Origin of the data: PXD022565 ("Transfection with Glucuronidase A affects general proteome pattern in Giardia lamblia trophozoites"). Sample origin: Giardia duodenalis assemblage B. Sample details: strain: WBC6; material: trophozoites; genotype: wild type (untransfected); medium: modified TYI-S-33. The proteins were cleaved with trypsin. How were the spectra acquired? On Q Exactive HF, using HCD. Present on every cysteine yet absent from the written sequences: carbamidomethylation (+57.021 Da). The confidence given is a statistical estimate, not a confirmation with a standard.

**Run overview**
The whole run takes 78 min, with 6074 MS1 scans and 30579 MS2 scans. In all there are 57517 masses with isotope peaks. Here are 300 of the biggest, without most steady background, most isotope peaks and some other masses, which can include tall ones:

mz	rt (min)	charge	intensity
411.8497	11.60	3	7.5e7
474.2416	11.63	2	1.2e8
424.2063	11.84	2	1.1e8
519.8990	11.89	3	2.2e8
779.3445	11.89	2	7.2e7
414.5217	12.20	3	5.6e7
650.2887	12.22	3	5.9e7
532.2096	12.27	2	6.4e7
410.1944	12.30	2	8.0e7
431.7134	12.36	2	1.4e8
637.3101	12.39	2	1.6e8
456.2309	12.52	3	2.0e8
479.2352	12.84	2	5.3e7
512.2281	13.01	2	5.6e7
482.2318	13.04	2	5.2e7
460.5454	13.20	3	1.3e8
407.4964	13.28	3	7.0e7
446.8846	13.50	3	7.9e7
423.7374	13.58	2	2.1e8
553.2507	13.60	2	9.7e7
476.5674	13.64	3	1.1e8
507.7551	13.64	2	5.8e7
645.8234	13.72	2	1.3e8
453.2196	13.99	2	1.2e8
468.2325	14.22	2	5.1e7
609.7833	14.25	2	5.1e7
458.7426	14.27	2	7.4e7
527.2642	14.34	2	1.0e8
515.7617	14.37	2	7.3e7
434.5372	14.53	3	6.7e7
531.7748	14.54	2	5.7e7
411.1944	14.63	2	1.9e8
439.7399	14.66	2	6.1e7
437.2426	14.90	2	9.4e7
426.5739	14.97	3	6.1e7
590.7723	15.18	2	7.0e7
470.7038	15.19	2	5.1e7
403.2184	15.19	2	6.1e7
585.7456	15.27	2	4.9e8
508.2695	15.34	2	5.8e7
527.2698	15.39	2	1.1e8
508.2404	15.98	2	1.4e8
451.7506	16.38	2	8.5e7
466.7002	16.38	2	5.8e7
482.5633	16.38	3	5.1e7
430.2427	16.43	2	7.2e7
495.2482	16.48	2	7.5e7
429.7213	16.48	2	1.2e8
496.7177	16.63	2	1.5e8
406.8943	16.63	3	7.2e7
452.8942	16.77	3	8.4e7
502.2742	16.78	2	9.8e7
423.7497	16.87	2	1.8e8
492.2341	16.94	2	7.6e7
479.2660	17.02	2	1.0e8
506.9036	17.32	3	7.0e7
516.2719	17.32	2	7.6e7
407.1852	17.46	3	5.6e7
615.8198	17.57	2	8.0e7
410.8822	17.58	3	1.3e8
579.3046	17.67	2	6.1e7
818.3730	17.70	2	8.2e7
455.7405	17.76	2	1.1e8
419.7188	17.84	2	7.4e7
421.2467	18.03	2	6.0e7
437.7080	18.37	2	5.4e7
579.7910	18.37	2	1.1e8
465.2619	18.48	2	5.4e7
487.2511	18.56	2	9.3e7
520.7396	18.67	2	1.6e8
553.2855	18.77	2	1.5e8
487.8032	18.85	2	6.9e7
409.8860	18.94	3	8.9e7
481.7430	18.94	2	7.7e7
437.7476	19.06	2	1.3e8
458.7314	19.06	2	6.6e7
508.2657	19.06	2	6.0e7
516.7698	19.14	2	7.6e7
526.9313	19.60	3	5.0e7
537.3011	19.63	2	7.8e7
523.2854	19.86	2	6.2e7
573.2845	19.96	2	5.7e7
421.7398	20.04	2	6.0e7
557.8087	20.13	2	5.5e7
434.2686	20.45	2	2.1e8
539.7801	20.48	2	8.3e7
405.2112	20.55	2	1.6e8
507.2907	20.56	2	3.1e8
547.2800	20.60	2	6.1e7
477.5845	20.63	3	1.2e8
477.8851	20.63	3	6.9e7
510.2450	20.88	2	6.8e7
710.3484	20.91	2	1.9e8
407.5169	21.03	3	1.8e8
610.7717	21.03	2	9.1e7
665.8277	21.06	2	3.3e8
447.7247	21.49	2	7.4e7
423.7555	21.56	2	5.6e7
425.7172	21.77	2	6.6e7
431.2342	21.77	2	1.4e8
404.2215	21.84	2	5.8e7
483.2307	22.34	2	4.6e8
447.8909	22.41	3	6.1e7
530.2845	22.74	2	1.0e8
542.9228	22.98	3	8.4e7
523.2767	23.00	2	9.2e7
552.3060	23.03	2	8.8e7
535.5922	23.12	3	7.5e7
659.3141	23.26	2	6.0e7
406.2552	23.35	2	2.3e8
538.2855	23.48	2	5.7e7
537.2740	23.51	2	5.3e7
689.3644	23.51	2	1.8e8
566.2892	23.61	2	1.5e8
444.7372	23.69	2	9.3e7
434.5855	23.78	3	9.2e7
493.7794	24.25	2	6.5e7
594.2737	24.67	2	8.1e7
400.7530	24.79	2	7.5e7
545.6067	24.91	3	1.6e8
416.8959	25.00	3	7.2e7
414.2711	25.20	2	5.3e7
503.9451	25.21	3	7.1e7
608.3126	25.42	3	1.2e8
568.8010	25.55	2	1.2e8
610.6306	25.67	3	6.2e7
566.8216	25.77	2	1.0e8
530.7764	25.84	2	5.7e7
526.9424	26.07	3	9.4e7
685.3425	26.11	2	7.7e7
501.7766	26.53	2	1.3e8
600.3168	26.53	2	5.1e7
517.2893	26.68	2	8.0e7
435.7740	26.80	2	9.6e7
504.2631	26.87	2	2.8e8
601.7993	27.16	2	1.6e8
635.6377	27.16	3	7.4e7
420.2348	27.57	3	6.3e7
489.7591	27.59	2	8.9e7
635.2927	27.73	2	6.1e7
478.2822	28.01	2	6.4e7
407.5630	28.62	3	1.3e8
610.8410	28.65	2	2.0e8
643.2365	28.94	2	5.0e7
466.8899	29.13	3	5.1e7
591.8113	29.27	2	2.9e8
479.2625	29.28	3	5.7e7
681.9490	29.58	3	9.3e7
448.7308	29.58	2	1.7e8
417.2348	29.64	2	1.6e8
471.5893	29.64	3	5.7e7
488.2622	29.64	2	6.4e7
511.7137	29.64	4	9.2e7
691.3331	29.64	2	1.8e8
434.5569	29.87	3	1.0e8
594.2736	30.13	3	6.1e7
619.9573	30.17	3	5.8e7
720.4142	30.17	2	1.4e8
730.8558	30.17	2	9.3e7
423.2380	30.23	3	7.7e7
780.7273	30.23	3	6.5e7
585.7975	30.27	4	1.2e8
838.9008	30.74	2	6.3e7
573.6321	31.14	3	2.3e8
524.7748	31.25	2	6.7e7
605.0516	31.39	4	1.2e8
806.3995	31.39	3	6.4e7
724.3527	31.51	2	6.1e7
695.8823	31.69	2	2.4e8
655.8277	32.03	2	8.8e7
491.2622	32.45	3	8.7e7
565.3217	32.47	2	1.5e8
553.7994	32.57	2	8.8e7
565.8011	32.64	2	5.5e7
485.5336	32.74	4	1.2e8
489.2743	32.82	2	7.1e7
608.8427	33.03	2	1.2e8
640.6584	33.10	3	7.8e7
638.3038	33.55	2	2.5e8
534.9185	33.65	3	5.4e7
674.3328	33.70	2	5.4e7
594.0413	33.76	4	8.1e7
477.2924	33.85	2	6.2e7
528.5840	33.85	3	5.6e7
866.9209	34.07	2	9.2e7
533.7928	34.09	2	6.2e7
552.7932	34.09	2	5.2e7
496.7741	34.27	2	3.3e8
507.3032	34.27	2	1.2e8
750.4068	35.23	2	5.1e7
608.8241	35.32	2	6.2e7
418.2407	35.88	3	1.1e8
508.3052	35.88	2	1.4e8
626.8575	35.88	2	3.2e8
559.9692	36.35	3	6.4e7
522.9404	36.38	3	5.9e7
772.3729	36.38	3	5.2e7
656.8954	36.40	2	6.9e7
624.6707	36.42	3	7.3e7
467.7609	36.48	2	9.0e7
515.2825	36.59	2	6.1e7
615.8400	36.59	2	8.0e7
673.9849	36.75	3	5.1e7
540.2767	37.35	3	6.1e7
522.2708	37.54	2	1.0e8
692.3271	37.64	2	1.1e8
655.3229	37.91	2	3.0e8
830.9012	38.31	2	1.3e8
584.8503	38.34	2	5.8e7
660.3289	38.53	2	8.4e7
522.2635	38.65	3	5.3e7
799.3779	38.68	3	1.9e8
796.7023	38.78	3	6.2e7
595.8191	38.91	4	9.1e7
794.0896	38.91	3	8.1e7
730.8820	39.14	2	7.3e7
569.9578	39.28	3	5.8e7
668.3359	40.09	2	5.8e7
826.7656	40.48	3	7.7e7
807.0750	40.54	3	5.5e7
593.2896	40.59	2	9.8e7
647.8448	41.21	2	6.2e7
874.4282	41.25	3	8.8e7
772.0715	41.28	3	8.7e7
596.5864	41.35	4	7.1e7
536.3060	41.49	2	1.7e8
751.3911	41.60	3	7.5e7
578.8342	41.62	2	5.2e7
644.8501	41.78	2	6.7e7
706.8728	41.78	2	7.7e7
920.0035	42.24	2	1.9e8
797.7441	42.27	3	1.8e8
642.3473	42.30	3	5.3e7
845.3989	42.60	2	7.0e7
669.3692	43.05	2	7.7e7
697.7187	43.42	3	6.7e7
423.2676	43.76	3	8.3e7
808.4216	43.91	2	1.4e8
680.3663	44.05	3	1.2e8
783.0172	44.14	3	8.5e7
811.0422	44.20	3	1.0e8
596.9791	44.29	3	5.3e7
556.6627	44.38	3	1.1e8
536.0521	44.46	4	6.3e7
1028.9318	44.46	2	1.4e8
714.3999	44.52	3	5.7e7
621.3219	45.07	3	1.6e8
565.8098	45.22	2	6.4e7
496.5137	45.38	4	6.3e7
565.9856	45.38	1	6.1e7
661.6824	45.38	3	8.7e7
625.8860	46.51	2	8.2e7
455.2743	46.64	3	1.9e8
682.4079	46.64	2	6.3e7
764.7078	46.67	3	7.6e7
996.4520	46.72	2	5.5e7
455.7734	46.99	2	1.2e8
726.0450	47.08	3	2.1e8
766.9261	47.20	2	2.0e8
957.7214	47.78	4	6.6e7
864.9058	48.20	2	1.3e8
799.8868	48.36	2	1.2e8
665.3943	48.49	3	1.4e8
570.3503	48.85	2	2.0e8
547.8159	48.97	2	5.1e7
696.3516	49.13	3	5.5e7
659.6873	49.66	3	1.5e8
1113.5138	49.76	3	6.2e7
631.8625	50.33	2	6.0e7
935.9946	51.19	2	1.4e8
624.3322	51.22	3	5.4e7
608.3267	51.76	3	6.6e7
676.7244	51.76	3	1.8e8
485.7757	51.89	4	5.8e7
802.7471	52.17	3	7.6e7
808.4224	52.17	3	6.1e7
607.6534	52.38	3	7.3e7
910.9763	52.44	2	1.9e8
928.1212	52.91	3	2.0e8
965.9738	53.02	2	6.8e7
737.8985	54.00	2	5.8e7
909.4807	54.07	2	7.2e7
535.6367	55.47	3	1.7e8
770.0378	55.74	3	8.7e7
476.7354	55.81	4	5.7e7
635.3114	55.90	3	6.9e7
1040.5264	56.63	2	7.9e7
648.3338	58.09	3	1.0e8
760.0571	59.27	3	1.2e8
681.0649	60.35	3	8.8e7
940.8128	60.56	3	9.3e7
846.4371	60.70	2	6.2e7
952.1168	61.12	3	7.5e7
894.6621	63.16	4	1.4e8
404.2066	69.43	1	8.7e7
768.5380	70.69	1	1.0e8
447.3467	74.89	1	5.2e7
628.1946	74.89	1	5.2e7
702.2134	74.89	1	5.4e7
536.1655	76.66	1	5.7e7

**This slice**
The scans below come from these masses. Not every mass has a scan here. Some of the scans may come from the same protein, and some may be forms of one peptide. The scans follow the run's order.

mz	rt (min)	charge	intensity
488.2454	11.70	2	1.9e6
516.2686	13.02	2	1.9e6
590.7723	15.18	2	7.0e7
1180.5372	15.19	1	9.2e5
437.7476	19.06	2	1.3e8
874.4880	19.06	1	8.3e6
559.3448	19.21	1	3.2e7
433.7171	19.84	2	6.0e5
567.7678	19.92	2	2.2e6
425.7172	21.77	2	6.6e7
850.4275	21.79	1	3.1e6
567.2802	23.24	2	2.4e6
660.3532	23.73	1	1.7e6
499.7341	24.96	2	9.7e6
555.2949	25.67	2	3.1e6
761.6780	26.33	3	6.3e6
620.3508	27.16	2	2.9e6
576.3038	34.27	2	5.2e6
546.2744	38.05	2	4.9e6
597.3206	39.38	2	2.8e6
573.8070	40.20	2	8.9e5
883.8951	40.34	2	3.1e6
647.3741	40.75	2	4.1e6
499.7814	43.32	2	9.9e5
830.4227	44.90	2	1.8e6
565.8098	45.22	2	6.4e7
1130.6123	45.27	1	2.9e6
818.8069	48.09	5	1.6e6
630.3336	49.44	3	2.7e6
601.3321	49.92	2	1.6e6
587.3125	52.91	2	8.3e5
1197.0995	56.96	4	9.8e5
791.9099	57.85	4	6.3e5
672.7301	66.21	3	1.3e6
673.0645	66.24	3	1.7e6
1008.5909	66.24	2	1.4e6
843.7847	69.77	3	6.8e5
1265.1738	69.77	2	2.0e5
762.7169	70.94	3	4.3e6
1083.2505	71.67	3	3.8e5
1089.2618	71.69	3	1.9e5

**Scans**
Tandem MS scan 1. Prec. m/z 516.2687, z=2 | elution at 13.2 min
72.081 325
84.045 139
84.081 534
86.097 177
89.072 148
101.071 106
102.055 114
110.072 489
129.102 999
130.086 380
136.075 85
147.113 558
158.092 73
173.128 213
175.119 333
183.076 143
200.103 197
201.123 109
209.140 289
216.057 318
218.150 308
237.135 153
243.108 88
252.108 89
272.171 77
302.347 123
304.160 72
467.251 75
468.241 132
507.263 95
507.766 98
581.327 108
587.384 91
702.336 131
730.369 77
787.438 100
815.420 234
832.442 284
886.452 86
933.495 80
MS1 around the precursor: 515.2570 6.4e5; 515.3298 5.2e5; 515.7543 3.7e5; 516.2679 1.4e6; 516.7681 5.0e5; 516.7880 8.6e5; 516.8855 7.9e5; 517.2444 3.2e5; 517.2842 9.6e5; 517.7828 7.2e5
Proposed sequence: AQNHLSYAK, confident
Assigned peaks: 84.045: imm Q-NH3, 84.081: imm K-NH3, 86.097: imm L/I, 101.071: imm Q, 110.072: imm H, 129.102: y1-H2O, 130.086: y1-NH3, 136.075: imm Y, 147.113: y1, 183.076: b2-NH3, 200.103: b2, 201.123: y2-NH3, 218.150: y2, 243.108: int. QN, 252.108: int. NH, 468.241: y4, 507.263: precursor-H2O++, 507.766: precursor-H2O++ isotope, 581.327: y5

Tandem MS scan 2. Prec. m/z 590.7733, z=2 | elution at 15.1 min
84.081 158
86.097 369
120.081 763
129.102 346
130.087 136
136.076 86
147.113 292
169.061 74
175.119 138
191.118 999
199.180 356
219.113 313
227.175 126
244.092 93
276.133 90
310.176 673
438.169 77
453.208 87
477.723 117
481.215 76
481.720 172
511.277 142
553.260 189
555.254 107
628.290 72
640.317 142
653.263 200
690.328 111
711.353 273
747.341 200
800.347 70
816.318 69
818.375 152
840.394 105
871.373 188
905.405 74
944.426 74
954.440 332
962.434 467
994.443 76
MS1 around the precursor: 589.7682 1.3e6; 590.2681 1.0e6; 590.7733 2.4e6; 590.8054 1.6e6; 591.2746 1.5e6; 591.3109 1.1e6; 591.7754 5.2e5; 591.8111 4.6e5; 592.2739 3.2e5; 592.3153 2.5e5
Proposed sequence: AFGSAGHAGDYK, confident
Assigned peaks: 84.081: imm K-NH3, 120.081: imm F, 129.102: y1-H2O, 130.087: y1-NH3, 136.076: imm Y, 147.113: y1, 191.118: a2, 219.113: b2, 244.092: int. AGD, 276.133: b3, 310.176: y2, 453.208: y9++, 481.720: y10++, 553.260: y5, 555.254: y11++, 628.290: b7, 690.328: y6, 747.341: y7, 818.375: y8, 871.373: b10, 905.405: y9, 944.426: y10-H2O, 962.434: y10
Looks chimeric with: LLNEAEAHQR (2+, m/z 590.81): 175.119: y1, 227.175: b2, 511.277: y4, 640.317: y5, 711.353: y6, 840.394: y7, 954.440: y8

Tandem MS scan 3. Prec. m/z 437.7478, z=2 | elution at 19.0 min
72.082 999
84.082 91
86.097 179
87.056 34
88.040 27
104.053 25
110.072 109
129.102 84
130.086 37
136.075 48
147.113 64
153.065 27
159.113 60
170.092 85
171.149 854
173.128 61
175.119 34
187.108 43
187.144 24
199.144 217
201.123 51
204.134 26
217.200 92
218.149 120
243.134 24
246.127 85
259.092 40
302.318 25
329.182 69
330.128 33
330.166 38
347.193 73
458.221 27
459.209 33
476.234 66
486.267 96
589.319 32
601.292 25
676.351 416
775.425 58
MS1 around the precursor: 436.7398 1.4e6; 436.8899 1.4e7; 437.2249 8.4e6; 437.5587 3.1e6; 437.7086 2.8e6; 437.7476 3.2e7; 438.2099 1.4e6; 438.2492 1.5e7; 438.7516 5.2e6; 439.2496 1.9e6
Proposed sequence: VVSLEEAK, confident
Assigned peaks: 72.082: imm V, 84.082: imm K-NH3, 86.097: imm L/I, 129.102: y1-H2O, 130.086: y1-NH3, 147.113: y1, 159.113: int. VS-CO, 171.149: a2, 187.108: int. VS, 199.144: b2, 201.123: y2-NH3, 218.149: y2, 243.134: int. LE, 259.092: int. EE, 329.182: y3-H2O, 330.128: int. EEA, 330.166: y3-NH3, 347.193: y3, 458.221: y4-H2O, 459.209: y4-NH3, 476.234: y4, 589.319: y5, 676.351: y6, 775.425: y7

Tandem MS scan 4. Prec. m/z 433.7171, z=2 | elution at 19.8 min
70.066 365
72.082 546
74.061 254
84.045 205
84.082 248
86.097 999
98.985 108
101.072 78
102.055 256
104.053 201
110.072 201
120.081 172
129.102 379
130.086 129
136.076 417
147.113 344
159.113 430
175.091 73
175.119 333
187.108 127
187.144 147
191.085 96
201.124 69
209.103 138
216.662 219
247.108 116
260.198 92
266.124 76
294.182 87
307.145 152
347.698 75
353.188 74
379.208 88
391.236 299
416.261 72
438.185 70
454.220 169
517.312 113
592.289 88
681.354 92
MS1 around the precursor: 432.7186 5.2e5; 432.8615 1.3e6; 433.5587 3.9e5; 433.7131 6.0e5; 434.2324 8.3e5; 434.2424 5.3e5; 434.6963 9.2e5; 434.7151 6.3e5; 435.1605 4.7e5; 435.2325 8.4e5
Proposed sequence: MAM[Oxidation]TGAIR, possible; alternatively M[Oxidation]AMTGAIR, unlikely
The peaks do not settle the modification site.
Assigned peaks (top candidate): 74.061: imm T, 86.097: imm L/I, 104.053: imm M, 175.091: a2, 175.119: y1, 416.261: y4, 517.312: y5

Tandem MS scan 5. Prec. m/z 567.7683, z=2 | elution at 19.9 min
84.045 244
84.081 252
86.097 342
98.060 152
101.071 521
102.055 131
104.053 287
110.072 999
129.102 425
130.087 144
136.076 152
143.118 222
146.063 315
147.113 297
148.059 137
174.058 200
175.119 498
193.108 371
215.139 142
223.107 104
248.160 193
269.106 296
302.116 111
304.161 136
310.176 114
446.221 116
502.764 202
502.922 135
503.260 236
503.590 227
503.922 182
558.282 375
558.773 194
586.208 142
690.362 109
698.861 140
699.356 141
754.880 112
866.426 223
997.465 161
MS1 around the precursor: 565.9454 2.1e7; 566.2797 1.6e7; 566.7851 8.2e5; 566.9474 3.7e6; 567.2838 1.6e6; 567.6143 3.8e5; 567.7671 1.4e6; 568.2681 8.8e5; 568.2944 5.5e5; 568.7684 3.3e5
Proposed sequence: HMDMALSTTK, confident
Assigned peaks: 84.081: imm K-NH3, 86.097: imm L/I, 104.053: imm M, 110.072: imm H, 129.102: y1-H2O, 130.087: y1-NH3, 147.113: y1, 248.160: y2, 269.106: b2, 586.208: b5, 866.426: y8, 997.465: y9

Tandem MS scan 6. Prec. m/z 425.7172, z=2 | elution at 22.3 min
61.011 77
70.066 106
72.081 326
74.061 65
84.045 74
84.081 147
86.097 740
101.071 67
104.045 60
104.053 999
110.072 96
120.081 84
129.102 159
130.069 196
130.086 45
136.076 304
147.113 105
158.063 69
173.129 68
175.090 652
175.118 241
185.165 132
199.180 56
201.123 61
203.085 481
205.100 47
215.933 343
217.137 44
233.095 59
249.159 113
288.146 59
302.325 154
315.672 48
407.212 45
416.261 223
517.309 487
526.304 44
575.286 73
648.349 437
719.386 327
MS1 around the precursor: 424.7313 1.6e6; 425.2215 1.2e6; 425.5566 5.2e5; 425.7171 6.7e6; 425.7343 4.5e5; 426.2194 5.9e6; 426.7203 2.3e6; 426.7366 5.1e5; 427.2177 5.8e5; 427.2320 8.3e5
Proposed sequence: MAMTGAIR, confident
Assigned peaks: 74.061: imm T, 86.097: imm L/I, 104.053: imm M, 175.090: a2, 175.118: y1, 203.085: b2, 205.100: int. MT-CO, 233.095: int. MT, 315.672: y6-H2O++, 416.261: y4, 517.309: y5, 648.349: y6, 719.386: y7

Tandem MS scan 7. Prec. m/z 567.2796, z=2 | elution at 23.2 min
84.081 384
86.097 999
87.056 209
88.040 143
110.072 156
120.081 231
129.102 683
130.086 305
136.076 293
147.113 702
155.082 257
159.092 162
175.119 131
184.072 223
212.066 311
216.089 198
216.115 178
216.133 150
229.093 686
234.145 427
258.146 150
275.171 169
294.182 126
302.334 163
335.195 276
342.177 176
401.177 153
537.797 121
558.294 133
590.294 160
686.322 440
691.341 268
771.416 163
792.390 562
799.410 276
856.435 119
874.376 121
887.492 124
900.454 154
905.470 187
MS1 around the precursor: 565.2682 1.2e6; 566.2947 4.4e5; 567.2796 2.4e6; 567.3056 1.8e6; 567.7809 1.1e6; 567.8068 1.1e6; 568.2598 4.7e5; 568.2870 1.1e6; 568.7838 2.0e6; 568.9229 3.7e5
Proposed sequence: NNITTWEQK, probable
Assigned peaks: 84.081: imm K-NH3, 86.097: imm L/I, 87.056: a1, 129.102: y1-H2O, 130.086: y1-NH3, 147.113: y1, 159.092: imm W, 212.066: b2-NH3, 229.093: b2, 258.146: y2-NH3, 275.171: y2, 342.177: b3, 590.294: y4, 691.341: y5, 792.390: y6, 905.470: y7
Looks chimeric with: REDVWITSK (2+, m/z 567.30): 234.145: y2, 335.195: y3, 401.177: b3, 686.322: b5, 799.410: b6, 900.454: b7

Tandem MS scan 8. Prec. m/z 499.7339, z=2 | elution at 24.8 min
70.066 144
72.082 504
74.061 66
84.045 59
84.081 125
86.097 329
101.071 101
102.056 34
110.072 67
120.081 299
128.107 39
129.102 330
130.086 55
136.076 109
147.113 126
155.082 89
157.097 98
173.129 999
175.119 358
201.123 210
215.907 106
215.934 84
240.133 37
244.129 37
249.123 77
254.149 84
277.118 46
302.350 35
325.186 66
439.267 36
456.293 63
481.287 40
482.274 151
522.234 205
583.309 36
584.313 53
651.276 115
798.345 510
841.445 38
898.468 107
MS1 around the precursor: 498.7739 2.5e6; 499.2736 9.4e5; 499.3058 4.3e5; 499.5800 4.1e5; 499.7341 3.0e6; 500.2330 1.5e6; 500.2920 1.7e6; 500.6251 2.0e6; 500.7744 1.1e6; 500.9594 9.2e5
Proposed sequence: TVFESMER, confident
Assigned peaks: 72.082: imm V, 74.061: a1, 84.045: imm E-H2O, 102.056: imm E, 120.081: imm F, 173.129: a2, 175.119: y1, 201.123: b2, 249.123: int. FE-CO, 277.118: int. FE, 522.234: y4, 651.276: y5, 798.345: y6

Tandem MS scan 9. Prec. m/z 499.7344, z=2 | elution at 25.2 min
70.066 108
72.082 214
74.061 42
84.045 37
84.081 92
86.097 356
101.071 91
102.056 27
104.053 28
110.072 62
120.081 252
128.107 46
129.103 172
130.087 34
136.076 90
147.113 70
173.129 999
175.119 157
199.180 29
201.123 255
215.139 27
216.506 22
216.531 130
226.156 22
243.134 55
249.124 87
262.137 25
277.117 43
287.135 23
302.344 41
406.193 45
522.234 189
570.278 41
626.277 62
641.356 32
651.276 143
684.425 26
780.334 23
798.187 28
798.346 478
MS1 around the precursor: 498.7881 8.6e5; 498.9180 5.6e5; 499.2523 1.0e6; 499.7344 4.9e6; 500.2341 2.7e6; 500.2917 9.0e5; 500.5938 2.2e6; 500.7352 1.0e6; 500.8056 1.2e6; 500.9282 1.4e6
Same precursor as scan 8 and at about the same time. Recurring here: that scan's b2, y1, y4, y5 and y6.
Proposed sequence: TVFESMER, confident
Assigned peaks: 72.082: imm V, 74.061: a1, 84.045: imm E-H2O, 102.056: imm E, 104.053: imm M, 120.081: imm F, 173.129: a2, 175.119: y1, 201.123: b2, 249.124: int. FE-CO, 277.117: int. FE, 287.135: y2-NH3, 522.234: y4, 651.276: y5, 780.334: y6-H2O, 798.346: y6

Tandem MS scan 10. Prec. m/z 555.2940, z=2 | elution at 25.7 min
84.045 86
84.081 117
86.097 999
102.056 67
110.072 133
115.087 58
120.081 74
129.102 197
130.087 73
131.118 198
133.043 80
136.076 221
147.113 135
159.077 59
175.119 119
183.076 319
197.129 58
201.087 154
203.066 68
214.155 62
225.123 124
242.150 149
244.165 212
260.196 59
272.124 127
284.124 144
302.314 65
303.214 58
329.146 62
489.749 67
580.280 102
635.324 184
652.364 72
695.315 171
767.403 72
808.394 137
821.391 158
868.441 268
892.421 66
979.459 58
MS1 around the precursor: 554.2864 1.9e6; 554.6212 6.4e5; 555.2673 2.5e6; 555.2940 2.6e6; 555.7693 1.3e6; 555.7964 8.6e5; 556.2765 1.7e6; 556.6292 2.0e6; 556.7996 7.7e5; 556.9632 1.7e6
Proposed sequence: IQTDATGYLK, confident
Assigned peaks: 84.045: imm Q-NH3, 84.081: imm K-NH3, 86.097: imm L/I, 129.102: y1-H2O, 130.087: y1-NH3, 136.076: imm Y, 147.113: y1, 159.077: int. TG, 214.155: a2, 225.123: b2-NH3, 242.150: b2, 260.196: y2, 489.749: y9-H2O++, 652.364: y6, 767.403: y7, 868.441: y8

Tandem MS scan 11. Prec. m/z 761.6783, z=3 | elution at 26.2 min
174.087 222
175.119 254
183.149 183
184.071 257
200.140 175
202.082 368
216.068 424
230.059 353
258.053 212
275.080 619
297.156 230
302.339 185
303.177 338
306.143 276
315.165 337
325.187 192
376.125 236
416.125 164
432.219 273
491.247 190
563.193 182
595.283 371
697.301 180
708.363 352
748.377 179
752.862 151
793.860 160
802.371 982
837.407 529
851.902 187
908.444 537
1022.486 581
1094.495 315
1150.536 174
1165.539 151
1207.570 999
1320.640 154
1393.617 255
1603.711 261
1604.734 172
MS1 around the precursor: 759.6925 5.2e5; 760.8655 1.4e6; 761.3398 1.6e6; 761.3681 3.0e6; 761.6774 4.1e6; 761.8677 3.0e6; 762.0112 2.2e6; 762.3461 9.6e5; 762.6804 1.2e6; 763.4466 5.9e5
Proposed sequence: CNTGFVPINGQCADKEGATDK isolated at M+1, probable
Assigned peaks: 258.053: b2-NH3, 275.080: b2, 306.143: int. TGF, 315.165: int. ADK, 325.187: int. PIN, 376.125: b3, 416.125: b4-NH3, 491.247: y5, 563.193: b5-NH3, 697.301: y13++, 748.377: y7, 793.860: y15-NH3++, 802.371: y15++, 851.902: y16++, 1094.495: y10, 1393.617: y13, 1603.711: y15

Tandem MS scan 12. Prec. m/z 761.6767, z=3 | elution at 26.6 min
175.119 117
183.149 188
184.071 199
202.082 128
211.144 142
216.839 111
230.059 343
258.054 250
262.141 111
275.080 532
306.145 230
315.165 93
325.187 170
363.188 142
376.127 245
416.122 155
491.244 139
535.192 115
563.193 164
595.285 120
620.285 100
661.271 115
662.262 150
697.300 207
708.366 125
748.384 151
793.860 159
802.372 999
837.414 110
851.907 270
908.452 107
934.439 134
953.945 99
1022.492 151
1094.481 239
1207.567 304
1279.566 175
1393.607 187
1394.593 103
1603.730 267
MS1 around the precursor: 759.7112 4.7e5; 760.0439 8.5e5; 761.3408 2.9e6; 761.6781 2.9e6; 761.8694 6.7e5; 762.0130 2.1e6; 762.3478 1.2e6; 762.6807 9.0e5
Proposed sequence: CNTGFVPINGQCADKEGATDK isolated at M+1, confident
Assigned peaks: 183.149: int. PI-CO, 211.144: int. PI, 258.054: b2-NH3, 262.141: y2, 275.080: b2, 306.145: int. TGF, 315.165: int. ADK, 325.187: int. PIN, 363.188: y3, 376.127: b3, 416.122: b4-NH3, 491.244: y5, 563.193: b5-NH3, 620.285: y6, 661.271: b6-H2O, 662.262: b6-NH3, 697.300: y13++, 748.384: y7, 793.860: y15-NH3++, 802.372: y15++, 851.907: y16++, 934.439: y9, 953.945: y18++, 1094.481: y10, 1279.566: y12, 1393.607: y13, 1603.730: y15

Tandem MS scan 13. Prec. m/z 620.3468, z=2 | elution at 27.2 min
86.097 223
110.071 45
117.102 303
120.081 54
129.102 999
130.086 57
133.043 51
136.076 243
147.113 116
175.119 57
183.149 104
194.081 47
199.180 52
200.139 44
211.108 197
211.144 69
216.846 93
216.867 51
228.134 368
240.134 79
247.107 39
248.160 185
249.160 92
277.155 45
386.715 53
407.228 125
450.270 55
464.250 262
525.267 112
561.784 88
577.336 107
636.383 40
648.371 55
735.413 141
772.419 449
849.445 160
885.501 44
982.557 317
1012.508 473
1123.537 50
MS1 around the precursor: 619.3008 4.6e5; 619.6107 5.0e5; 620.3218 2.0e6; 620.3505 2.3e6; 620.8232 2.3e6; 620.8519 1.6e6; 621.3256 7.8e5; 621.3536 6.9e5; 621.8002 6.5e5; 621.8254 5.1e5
Proposed sequence: [Acetyl]-SKPLPGALADTK, probable
Assigned peaks: 86.097: imm L/I, 129.102: y1-H2O, 130.086: y1-NH3, 147.113: y1, 240.134: b2-H2O, 248.160: y2, 386.715: y8++, 450.270: b4-H2O, 525.267: int. PGALAD, 772.419: y8, 885.501: y9, 982.557: y10
Looks chimeric with: VQYNSALGPYK (2+, m/z 620.32): 228.134: b2, 407.228: y3, 464.250: y4, 577.336: y5, 648.371: y6, 849.445: y8, 1012.508: y9

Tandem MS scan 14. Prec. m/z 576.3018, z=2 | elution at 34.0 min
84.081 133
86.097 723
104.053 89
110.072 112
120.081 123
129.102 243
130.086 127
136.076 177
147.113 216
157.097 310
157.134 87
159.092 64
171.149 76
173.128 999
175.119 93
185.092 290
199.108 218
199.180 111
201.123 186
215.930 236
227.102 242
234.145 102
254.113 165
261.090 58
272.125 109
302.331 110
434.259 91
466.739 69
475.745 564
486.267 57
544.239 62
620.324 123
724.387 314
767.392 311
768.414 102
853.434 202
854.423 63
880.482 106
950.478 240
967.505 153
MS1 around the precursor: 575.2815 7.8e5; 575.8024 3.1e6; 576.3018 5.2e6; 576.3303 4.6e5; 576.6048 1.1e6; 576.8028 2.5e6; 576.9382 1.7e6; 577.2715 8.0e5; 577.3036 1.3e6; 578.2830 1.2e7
Proposed sequence: SPSIFADSLSK, confident
Assigned peaks: 84.081: imm K-NH3, 86.097: imm L/I, 120.081: imm F, 129.102: y1-H2O, 130.086: y1-NH3, 147.113: y1, 157.097: a2, 173.128: int. SI-CO, 185.092: b2, 201.123: int. SI, 234.145: y2, 254.113: b3-H2O, 272.125: b3, 434.259: y4, 475.745: y9-NH3++, 620.324: y6, 767.392: y7, 880.482: y8, 950.478: y9-NH3, 967.505: y9

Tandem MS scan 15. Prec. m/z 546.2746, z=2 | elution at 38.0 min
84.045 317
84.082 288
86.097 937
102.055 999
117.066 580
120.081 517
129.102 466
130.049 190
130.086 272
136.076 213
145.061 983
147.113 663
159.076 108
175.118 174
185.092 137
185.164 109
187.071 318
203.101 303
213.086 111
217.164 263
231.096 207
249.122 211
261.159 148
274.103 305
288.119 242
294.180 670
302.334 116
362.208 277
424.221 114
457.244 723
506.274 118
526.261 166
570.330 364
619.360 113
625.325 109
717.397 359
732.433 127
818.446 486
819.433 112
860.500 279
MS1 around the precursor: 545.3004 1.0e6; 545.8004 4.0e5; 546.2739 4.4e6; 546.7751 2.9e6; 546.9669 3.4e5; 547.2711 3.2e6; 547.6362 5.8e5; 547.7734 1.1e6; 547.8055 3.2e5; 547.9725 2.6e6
Proposed sequence: SGETFIYFK, confident
Assigned peaks: 84.045: imm E-H2O, 84.082: imm K-NH3, 86.097: imm L/I, 102.055: imm E, 117.066: a2, 120.081: imm F, 129.102: y1-H2O, 130.086: y1-NH3, 136.076: imm Y, 145.061: b2, 147.113: y1, 159.076: int. GE-CO, 187.071: int. GE, 203.101: int. ET-CO, 213.086: int. ET-H2O, 231.096: int. ET, 249.122: int. TF, 261.159: int. FI, 274.103: b3, 288.119: int. GET, 294.180: y2, 362.208: int. TFI, 424.221: int. FIY, 457.244: y3, 570.330: y4, 717.397: y5, 818.446: y6

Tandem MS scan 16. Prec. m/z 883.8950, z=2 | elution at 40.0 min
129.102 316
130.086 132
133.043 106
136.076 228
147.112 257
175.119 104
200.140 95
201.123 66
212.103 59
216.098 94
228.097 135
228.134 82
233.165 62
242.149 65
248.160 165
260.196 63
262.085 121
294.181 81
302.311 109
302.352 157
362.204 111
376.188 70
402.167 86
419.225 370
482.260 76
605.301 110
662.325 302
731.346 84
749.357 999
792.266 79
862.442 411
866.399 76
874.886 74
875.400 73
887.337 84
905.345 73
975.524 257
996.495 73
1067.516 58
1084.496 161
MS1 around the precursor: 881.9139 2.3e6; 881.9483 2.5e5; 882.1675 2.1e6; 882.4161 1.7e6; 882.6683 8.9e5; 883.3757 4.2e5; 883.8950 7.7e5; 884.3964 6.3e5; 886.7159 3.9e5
Proposed sequence: LFDFCPEHCSDVLK, probable
Assigned peaks: 129.102: y1-H2O, 130.086: y1-NH3, 133.043: imm C(cam), 147.112: y1, 233.165: a2, 260.196: y2, 376.188: b3, 874.886: precursor-H2O++, 875.400: precursor-NH3++, 1084.496: y9

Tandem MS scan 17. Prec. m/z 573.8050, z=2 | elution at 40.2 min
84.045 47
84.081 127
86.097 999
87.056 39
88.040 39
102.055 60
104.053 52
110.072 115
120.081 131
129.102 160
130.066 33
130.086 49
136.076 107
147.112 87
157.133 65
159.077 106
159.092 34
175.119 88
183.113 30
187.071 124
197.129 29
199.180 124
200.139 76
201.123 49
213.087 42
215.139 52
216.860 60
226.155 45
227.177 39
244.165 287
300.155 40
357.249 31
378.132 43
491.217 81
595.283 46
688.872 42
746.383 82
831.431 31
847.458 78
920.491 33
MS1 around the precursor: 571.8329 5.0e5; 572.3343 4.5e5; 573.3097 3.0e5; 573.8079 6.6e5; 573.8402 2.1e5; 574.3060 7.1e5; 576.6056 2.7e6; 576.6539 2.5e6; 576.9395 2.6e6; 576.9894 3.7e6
Proposed sequence: DAITEM[Oxidation]LIPK, confident
Assigned peaks: 84.045: imm E-H2O, 84.081: imm K-NH3, 86.097: imm L/I, 88.040: a1, 102.055: imm E, 104.053: imm M, 129.102: y1-H2O, 130.086: y1-NH3, 147.112: y1, 159.077: a2, 187.071: b2, 197.129: int. IT-H2O, 199.180: int. LI-CO, 215.139: int. IT, 226.155: y2-H2O, 227.177: int. LI, 244.165: y2, 300.155: b3, 357.249: y3, 378.132: int. TEM[Oxidation], 491.217: int. ITEM[Oxidation], 847.458: y7

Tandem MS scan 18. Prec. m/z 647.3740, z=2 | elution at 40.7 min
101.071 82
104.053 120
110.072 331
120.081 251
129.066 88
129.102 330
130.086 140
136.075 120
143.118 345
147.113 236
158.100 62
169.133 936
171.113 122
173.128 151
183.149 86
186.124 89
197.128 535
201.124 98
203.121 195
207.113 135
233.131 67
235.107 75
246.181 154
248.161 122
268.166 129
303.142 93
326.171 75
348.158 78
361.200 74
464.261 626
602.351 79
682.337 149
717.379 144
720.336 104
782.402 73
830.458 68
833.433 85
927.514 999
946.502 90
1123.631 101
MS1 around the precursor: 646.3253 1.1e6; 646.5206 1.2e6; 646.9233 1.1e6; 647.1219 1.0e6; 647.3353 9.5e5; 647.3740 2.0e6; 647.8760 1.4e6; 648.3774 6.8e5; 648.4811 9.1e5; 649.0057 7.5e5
Proposed sequence: AVPVPLDIQDVK, confident
Assigned peaks: 101.071: imm Q, 129.102: y1-H2O, 130.086: y1-NH3, 143.118: a2, 147.113: y1, 169.133: int. VP-CO, 171.113: b2, 197.128: int. VP, 246.181: y2, 268.166: b3, 326.171: int. PLD, 464.261: y8++, 602.351: y5, 682.337: int. PLDIQD, 717.379: y6, 830.458: y7, 927.514: y8, 1123.631: y10

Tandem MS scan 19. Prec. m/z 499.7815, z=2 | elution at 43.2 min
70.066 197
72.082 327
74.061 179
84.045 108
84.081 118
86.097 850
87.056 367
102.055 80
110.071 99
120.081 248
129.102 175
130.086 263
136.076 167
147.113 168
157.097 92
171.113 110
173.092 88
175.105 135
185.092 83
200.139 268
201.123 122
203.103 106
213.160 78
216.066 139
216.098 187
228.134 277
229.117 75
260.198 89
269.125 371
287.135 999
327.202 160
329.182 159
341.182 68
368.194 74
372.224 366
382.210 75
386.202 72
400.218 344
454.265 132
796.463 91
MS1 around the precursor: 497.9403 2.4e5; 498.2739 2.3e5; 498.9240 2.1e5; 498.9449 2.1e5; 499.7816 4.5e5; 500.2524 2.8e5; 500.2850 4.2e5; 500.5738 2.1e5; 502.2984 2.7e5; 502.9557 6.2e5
Proposed sequence: TTEFFLLK, probable
Assigned peaks: 74.061: a1, 84.045: imm E-H2O, 84.081: imm K-NH3, 86.097: imm L/I, 102.055: imm E, 120.081: imm F, 129.102: y1-H2O, 130.086: y1-NH3, 147.113: y1, 175.105: a2, 185.092: b2-H2O, 203.103: b2, 260.198: y2, 796.463: y6

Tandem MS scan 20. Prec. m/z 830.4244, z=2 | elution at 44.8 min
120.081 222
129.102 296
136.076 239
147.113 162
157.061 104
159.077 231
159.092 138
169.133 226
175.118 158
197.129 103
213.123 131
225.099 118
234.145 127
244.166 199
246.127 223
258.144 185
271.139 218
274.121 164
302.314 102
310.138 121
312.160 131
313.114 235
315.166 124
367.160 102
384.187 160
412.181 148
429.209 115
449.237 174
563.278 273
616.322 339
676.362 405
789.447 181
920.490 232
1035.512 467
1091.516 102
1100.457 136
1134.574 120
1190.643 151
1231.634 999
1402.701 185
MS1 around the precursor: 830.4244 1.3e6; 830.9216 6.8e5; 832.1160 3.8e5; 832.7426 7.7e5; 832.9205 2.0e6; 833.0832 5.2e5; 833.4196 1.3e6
Proposed sequence: SAVGNPVDMILNSQSK, confident
Assigned peaks: 129.102: y1-H2O, 147.113: y1, 159.077: b2, 169.133: int. PV-CO, 197.129: int. PV, 234.145: y2, 258.144: b3, 271.139: int. VGN, 315.166: b4, 412.181: b5-NH3, 429.209: b5, 449.237: y4, 563.278: y5, 616.322: y11++, 676.362: y6, 789.447: y7, 920.490: y8, 1035.512: y9, 1134.574: y10, 1231.634: y11, 1402.701: y13

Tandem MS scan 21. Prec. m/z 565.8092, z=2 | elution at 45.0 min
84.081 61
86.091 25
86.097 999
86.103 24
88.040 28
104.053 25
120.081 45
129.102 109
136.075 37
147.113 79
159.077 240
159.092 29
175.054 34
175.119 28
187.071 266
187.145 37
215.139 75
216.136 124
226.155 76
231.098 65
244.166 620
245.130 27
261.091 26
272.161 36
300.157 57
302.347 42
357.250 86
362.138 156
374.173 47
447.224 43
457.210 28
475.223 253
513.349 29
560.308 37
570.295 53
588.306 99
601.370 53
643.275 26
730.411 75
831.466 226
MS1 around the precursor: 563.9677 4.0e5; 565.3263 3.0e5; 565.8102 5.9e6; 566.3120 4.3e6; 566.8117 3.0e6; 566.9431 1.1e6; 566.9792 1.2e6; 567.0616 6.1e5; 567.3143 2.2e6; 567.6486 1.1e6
Against scan 17, this peptide measures about 15.99 Da lighter. Recurring here: that scan's b2, b3, y1, y2 and y3. Shifted by that mass: scan 17's y7 to 831.466.
Proposed sequence: DAITEMLIPK, confident
Assigned peaks: 84.081: imm K-NH3, 86.097: imm L/I, 88.040: a1, 104.053: imm M, 129.102: y1-H2O, 147.113: y1, 159.077: a2, 187.071: b2, 187.145: int. IT-CO, 215.139: int. IT, 226.155: y2-H2O, 231.098: int. TE, 244.166: y2, 245.130: int. ML, 261.091: int. EM, 272.161: a3, 300.157: b3, 357.250: y3, 362.138: int. TEM, 374.173: int. EML, 475.223: int. ITEM, 601.370: y5, 643.275: b6-H2O, 730.411: y6, 831.466: y7

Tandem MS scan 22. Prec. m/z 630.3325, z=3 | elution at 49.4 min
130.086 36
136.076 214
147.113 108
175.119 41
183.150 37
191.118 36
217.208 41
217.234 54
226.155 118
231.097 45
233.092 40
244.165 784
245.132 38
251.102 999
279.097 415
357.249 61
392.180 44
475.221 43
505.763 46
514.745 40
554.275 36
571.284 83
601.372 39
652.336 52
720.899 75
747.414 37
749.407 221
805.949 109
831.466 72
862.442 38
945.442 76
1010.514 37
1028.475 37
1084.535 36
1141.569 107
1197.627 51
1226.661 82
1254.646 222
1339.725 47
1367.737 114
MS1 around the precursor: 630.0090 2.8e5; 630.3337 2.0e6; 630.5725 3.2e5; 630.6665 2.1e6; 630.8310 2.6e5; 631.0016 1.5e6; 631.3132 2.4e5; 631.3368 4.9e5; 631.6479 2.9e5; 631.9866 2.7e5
Against scan 21, this peptide measures about 758.37 Da heavier. The peaks in common include that scan's y1, y2, y3, y5 and y7. Shifted by that mass: that scan's b2 to 945.442 (b9 here).
Proposed sequence: DYLGPGRDAITEMLIPK, confident
Assigned peaks: 130.086: y1-NH3, 136.076: imm Y, 147.113: y1, 226.155: y2-H2O, 231.097: int. TE, 244.165: y2, 245.132: int. ML, 251.102: a2, 279.097: b2, 357.249: y3, 392.180: b3, 475.221: int. ITEM, 571.284: b11-H2O++, 601.372: y5, 720.899: y13++, 749.407: y14++, 805.949: y15++, 831.466: y7, 945.442: b9, 1141.569: b11-H2O

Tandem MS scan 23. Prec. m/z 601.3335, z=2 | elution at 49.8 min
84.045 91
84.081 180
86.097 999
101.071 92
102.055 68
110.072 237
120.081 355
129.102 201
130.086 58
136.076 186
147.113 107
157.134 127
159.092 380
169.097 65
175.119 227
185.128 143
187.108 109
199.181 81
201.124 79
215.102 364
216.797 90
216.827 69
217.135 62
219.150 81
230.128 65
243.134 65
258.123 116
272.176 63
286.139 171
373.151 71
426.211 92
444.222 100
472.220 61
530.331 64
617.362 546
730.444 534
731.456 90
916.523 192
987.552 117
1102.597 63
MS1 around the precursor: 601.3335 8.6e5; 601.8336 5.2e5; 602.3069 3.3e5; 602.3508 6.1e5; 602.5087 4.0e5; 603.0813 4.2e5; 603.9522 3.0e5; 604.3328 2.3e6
Proposed sequence: VDAWISILER, confident
Assigned peaks: 84.045: imm E-H2O, 86.097: imm L/I, 102.055: imm E, 159.092: imm W, 175.119: y1, 187.108: a2, 201.124: int. IS, 215.102: b2, 230.128: int. AW-CO, 243.134: int. LE, 258.123: int. AW, 286.139: b3, 373.151: int. DAW, 444.222: a4, 472.220: b4, 530.331: y4, 617.362: y5, 730.444: y6, 916.523: y7, 987.552: y8, 1102.597: y9

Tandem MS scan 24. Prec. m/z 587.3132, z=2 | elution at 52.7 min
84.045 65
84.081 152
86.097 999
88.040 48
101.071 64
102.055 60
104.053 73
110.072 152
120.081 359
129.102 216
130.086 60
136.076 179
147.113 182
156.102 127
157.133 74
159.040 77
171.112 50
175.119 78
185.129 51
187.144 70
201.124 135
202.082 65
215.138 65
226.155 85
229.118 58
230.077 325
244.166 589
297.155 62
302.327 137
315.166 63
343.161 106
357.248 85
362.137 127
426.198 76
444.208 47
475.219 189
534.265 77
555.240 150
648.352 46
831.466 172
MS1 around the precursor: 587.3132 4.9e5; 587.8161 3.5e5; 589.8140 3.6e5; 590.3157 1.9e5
Compared with scan 21, this peptide measures about 43.01 Da heavier. Recurring here: that scan's y1, y2, y3 and y7. Shifted by that mass: scan 21's b2 to 230.077, b3 to 343.161.
Proposed sequence: [Carbamyl]-DAITEMLIPK, probable
Assigned peaks: 84.045: imm E-H2O, 84.081: imm K-NH3, 86.097: imm L/I, 88.040: imm D, 102.055: imm E, 104.053: imm M, 129.102: y1-H2O, 130.086: y1-NH3, 147.113: y1, 157.133: int. AI-CO, 159.040: b1, 185.129: int. AI, 187.144: int. IT-CO, 202.082: a2, 215.138: int. IT, 226.155: y2-H2O, 230.077: b2, 244.166: y2, 315.166: a3, 343.161: b3, 357.248: y3, 362.137: int. TEM, 426.198: b4-H2O, 444.208: b4, 475.219: int. ITEM, 555.240: b5-H2O, 831.466: y7

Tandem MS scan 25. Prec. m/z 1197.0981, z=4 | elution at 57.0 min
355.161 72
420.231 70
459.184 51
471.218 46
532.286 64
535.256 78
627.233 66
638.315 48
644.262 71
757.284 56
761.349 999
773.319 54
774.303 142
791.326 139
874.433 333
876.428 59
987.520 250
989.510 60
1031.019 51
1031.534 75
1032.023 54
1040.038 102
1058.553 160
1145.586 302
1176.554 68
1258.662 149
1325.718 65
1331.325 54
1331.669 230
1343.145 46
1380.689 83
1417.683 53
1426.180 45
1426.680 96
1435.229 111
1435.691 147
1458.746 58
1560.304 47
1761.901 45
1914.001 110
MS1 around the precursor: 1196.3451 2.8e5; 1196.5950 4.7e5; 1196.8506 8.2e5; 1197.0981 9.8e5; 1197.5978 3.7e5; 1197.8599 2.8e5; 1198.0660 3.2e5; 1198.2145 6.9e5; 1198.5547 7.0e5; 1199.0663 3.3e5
Proposed sequence: not identified

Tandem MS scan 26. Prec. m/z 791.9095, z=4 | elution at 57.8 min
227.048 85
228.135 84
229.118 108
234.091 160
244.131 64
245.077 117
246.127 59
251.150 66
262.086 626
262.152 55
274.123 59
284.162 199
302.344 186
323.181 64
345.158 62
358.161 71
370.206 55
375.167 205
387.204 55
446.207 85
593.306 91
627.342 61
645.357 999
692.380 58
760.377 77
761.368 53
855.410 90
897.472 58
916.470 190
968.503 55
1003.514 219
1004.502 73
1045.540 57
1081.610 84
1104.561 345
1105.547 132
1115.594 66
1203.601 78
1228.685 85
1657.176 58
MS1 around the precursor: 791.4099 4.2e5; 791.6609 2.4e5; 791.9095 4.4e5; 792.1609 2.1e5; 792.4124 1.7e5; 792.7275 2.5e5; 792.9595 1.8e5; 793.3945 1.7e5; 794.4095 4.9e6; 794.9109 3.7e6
Proposed sequence: TCLAMALAGRPSLFLLDEVTSGVDPGSKEK isolated at M+2, probable
Assigned peaks: 229.118: int. LD, 234.091: a2, 244.131: int. SGV, 245.077: int. DE, 246.127: int. CL-CO, 262.086: b2, 274.123: int. CL, 323.181: y6++, 345.158: int. CLA, 358.161: int. LDE, 370.206: int. PGSK, 375.167: b3, 387.204: int. LAMA, 446.207: b4, 593.306: y12-H2O++, 627.342: y6-H2O, 645.357: y6, 760.377: y7, 761.368: b7, 916.470: y9, 1003.514: y10, 1045.540: b10, 1104.561: y11, 1203.601: y12

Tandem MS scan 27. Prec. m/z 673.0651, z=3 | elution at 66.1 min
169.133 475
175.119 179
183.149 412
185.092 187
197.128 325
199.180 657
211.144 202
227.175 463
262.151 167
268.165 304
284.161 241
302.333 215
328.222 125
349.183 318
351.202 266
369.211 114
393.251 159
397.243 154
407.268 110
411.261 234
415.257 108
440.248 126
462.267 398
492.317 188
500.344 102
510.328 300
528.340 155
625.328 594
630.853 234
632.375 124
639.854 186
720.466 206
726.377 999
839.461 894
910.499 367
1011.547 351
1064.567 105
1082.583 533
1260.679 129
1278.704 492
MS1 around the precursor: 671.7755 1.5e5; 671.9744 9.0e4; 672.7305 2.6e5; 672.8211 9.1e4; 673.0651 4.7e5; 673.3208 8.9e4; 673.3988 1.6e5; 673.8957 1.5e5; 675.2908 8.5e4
Proposed sequence: LLTTVPIPVATAITYLSSR isolated at M+1, confident
Assigned peaks: 169.133: int. VP-CO, 175.119: y1, 183.149: int. PI-CO, 197.128: int. VP, 199.180: a2, 211.144: int. PI, 227.175: b2, 262.151: y2, 268.165: int. PVA, 328.222: b3, 349.183: y3, 369.211: int. PVAT, 407.268: int. VPIP, 411.261: b4-H2O, 415.257: int. LTTV, 440.248: int. PVATA, 462.267: y4, 500.344: a5, 510.328: b5-H2O, 528.340: b5, 625.328: y5, 630.853: y12-H2O++, 639.854: y12++, 720.466: b7-H2O, 726.377: y6, 839.461: y7, 910.499: y8, 1011.547: y9, 1064.567: y10-H2O, 1082.583: y10, 1278.704: y12

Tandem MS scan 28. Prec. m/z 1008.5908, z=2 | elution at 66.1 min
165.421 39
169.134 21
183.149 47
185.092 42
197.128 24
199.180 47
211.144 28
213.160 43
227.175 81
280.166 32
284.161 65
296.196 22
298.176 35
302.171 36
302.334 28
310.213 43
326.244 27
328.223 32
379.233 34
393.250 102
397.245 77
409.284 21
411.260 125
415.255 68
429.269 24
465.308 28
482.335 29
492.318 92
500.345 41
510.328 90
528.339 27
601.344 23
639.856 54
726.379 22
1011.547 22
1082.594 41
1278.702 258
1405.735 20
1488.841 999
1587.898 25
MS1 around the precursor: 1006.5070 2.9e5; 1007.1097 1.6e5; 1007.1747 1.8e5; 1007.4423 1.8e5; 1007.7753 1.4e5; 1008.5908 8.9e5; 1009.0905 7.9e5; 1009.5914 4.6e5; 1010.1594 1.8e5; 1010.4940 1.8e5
Proposed sequence: LLTTVPIPVATAITYLSSR, probable
Assigned peaks: 169.134: int. VP-CO, 183.149: int. PI-CO, 197.128: int. VP, 199.180: a2, 211.144: int. PI, 227.175: b2, 280.166: int. TVP-H2O, 284.161: int. TTV-H2O, 298.176: int. TVP, 302.171: int. TTV, 310.213: b3-H2O, 328.223: b3, 411.260: b4-H2O, 415.255: int. LTTV, 429.269: b4, 500.345: a5, 510.328: b5-H2O, 528.339: b5, 639.856: y12++, 726.379: y6, 1011.547: y9, 1278.702: y12, 1488.841: y14, 1587.898: y15

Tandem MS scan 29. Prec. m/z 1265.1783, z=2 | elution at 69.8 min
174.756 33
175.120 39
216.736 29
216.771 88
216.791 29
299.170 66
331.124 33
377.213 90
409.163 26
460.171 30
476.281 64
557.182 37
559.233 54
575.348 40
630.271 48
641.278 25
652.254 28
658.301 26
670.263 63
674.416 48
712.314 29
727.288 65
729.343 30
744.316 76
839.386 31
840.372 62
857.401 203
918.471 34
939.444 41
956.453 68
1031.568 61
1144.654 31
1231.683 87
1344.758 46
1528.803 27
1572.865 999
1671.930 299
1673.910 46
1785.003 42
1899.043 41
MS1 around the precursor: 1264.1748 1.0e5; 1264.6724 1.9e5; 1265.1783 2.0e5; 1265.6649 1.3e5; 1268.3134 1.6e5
Proposed sequence: AVQSDENIVPMLSILEDVVVTTR isolated at M+1, probable
Assigned peaks: 175.120: y1, 299.170: b3, 331.124: int. QSD, 377.213: y3, 476.281: y4, 575.348: y5, 630.271: b6, 674.416: y6, 727.288: b7-NH3, 744.316: b7, 839.386: b8-H2O, 840.372: b8-NH3, 857.401: b8, 939.444: b9-NH3, 1031.568: y9, 1144.654: y10, 1231.683: y11, 1344.758: y12, 1572.865: y14, 1671.930: y15, 1785.003: y16, 1899.043: y17

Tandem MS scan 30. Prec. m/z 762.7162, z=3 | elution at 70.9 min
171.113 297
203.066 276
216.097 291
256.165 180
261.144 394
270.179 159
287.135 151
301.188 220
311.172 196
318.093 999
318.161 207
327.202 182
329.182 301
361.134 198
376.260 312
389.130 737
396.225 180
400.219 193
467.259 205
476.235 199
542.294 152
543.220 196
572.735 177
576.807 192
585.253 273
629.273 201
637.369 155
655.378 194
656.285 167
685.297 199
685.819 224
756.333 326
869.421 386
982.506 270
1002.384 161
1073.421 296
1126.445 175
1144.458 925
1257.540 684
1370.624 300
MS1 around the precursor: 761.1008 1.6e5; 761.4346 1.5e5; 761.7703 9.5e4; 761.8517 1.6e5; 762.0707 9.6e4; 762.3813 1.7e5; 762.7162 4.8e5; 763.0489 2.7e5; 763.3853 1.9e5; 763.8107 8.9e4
Proposed sequence: no confident match

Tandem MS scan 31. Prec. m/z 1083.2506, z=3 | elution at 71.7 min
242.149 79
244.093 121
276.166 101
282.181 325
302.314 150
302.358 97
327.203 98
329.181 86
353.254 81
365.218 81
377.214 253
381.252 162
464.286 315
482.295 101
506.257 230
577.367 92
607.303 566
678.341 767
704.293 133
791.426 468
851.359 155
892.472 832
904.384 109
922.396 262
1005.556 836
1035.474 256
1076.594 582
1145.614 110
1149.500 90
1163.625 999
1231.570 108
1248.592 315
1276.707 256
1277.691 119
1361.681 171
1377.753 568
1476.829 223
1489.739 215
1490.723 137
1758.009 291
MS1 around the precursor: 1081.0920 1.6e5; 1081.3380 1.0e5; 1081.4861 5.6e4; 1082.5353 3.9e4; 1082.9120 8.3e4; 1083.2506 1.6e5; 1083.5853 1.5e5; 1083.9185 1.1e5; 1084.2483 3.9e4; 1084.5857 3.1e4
Proposed sequence: GGEISEMFALNVIQPALVTISAITLATETTR isolated at M+1, confident
Assigned peaks: 242.149: int. IQ, 244.093: b3, 276.166: y2, 282.181: int. PAL, 327.203: int. LNV, 377.214: y3, 381.252: int. PALV, 482.295: int. PALVT, 506.257: y4, 607.303: y5, 678.341: y6, 704.293: b7, 791.426: y7, 851.359: b8, 892.472: y8, 904.384: b9-H2O, 922.396: b9, 1005.556: y9, 1035.474: b10, 1076.594: y10, 1145.614: y11-H2O, 1163.625: y11, 1231.570: b12-NH3, 1248.592: b12, 1276.707: y12, 1361.681: b13, 1377.753: y13, 1476.829: y14, 1489.739: b14, 1758.009: y17

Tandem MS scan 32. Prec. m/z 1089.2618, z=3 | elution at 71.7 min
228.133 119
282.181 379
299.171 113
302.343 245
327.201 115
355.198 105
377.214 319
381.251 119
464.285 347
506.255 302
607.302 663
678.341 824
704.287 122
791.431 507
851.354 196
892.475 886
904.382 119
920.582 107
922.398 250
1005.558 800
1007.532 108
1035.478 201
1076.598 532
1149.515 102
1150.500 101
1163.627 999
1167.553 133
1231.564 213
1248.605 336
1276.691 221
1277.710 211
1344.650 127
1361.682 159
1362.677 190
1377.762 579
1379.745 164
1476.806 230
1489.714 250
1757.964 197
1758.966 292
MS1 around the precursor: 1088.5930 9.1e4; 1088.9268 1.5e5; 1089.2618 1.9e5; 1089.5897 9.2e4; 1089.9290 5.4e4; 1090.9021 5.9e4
Proposed sequence: GGEISEMFALNVIQP[Oxidation]ALVTISAITLATETTR isolated at M+3, probable
Assigned peaks: 228.133: int. LN, 299.171: int. ALN, 327.201: int. LNV, 355.198: int. IQP[Oxidation], 377.214: y3, 506.255: y4, 607.302: y5, 678.341: y6, 704.287: b7, 791.431: y7, 851.354: b8, 892.475: y8, 904.382: b9-H2O, 922.398: b9, 1005.558: y9, 1035.478: b10, 1076.598: y10, 1149.515: b11, 1163.627: y11, 1231.564: b12-NH3, 1248.605: b12, 1276.691: y12, 1344.650: b13-NH3, 1361.682: b13, 1362.677: b13 isotope, 1377.762: y13, 1476.806: y14, 1489.714: b14

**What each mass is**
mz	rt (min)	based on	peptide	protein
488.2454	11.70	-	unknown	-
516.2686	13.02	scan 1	AQNHLSYAK	Heat shock protein 70 (A0A132NR28)
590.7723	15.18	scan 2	AFGSAGHAGDYK	fructose-bisphosphate aldolase (A0A132P0R7)
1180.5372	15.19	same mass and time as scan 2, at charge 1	AFGSAGHAGDYK	fructose-bisphosphate aldolase (A0A132P0R7)
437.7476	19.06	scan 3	VVSLEEAK	fructose-bisphosphate aldolase (A0A132P0R7)
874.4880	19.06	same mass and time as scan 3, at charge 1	VVSLEEAK	fructose-bisphosphate aldolase (A0A132P0R7)
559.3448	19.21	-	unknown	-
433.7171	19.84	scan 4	MAM[Oxidation]TGAIR (site uncertain)	fructose-bisphosphate aldolase (A0A132P0R7)
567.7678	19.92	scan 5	HMDMALSTTK	-
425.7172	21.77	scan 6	MAMTGAIR	fructose-bisphosphate aldolase (A0A132P0R7)
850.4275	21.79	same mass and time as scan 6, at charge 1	MAMTGAIR	fructose-bisphosphate aldolase (A0A132P0R7)
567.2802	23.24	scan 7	NNITTWEQK	Elongation initiation factor 5C/ EIF4-gamma/eIF5/eIF2b-epsilon initiation factor/C-terminal domain (A0A132NW34)
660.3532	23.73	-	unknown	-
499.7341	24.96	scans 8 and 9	TVFESMER	-
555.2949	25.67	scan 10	IQTDATGYLK	-
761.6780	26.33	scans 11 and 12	CNTGFVPINGQCADKEGATDK isolated at M+1	-
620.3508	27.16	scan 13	[Acetyl]-SKPLPGALADTK	Elongation initiation factor 5C/ EIF4-gamma/eIF5/eIF2b-epsilon initiation factor/C-terminal domain (A0A132NW34)
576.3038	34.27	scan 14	SPSIFADSLSK	Elongation initiation factor 5C/ EIF4-gamma/eIF5/eIF2b-epsilon initiation factor/C-terminal domain (A0A132NW34)
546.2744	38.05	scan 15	SGETFIYFK	-
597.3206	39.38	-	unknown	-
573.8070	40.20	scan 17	DAITEM[Oxidation]LIPK	fructose-bisphosphate aldolase (A0A132P0R7)
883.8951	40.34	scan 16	LFDFCPEHCSDVLK	Elongation initiation factor 5C/ EIF4-gamma/eIF5/eIF2b-epsilon initiation factor/C-terminal domain (A0A132NW34)
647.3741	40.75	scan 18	AVPVPLDIQDVK	-
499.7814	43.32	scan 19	TTEFFLLK	Elongation initiation factor 5C/ EIF4-gamma/eIF5/eIF2b-epsilon initiation factor/C-terminal domain (A0A132NW34)
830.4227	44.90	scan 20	SAVGNPVDMILNSQSK	Heat shock protein 70 (A0A132NR28)
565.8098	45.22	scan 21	DAITEMLIPK	fructose-bisphosphate aldolase (A0A132P0R7)
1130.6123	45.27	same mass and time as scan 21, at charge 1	DAITEMLIPK	fructose-bisphosphate aldolase (A0A132P0R7)
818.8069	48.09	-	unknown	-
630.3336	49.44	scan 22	DYLGPGRDAITEMLIPK	fructose-bisphosphate aldolase (A0A132P0R7)
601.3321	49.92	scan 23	VDAWISILER	Elongation initiation factor 5C/ EIF4-gamma/eIF5/eIF2b-epsilon initiation factor/C-terminal domain (A0A132NW34)
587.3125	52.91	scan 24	[Carbamyl]-DAITEMLIPK	fructose-bisphosphate aldolase (A0A132P0R7)
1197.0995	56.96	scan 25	unknown	-
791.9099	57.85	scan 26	TCLAMALAGRPSLFLLDEVTSGVDPGSKEK isolated at M+2	-
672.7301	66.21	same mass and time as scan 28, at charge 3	LLTTVPIPVATAITYLSSR	Heat shock protein 70 (A0A132NR28)
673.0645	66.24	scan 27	LLTTVPIPVATAITYLSSR isolated at M+1	Heat shock protein 70 (A0A132NR28)
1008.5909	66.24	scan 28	LLTTVPIPVATAITYLSSR	Heat shock protein 70 (A0A132NR28)
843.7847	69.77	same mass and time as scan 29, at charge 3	AVQSDENIVPMLSILEDVVVTTR isolated at M+1	-
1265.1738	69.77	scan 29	AVQSDENIVPMLSILEDVVVTTR isolated at M+1	-
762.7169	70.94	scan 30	unknown	-
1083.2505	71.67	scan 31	GGEISEMFALNVIQPALVTISAITLATETTR isolated at M+1	-
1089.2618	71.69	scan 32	GGEISEMFALNVIQP[Oxidation]ALVTISAITLATETTR isolated at M+3	-

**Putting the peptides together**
- Scans 1, 20, 27 and 28: 3 peptides of Heat shock protein 70 (QR46_3545, A0A132NR28). These scans cover residues 33-48, 164-182 and 1117-1125 of its 1240 residues.
- Scans 2, 3, 4, 6, 17, 21, 22 and 24: 5 peptides of fructose-bisphosphate aldolase (QR46_0069, A0A132P0R7). These scans cover residues 274-281, 295-311 and 314-333 of its 337 residues.
- Scans 7, 13, 14, 16, 19 and 23: 6 peptides of Elongation initiation factor 5C/ EIF4-gamma/eIF5/eIF2b-epsilon initiation factor/C-terminal domain (QR46_1726, A0A132NW34). These scans cover residues 34-45, 121-141, 192-199, 245-258 and 280-288 of its 443 residues.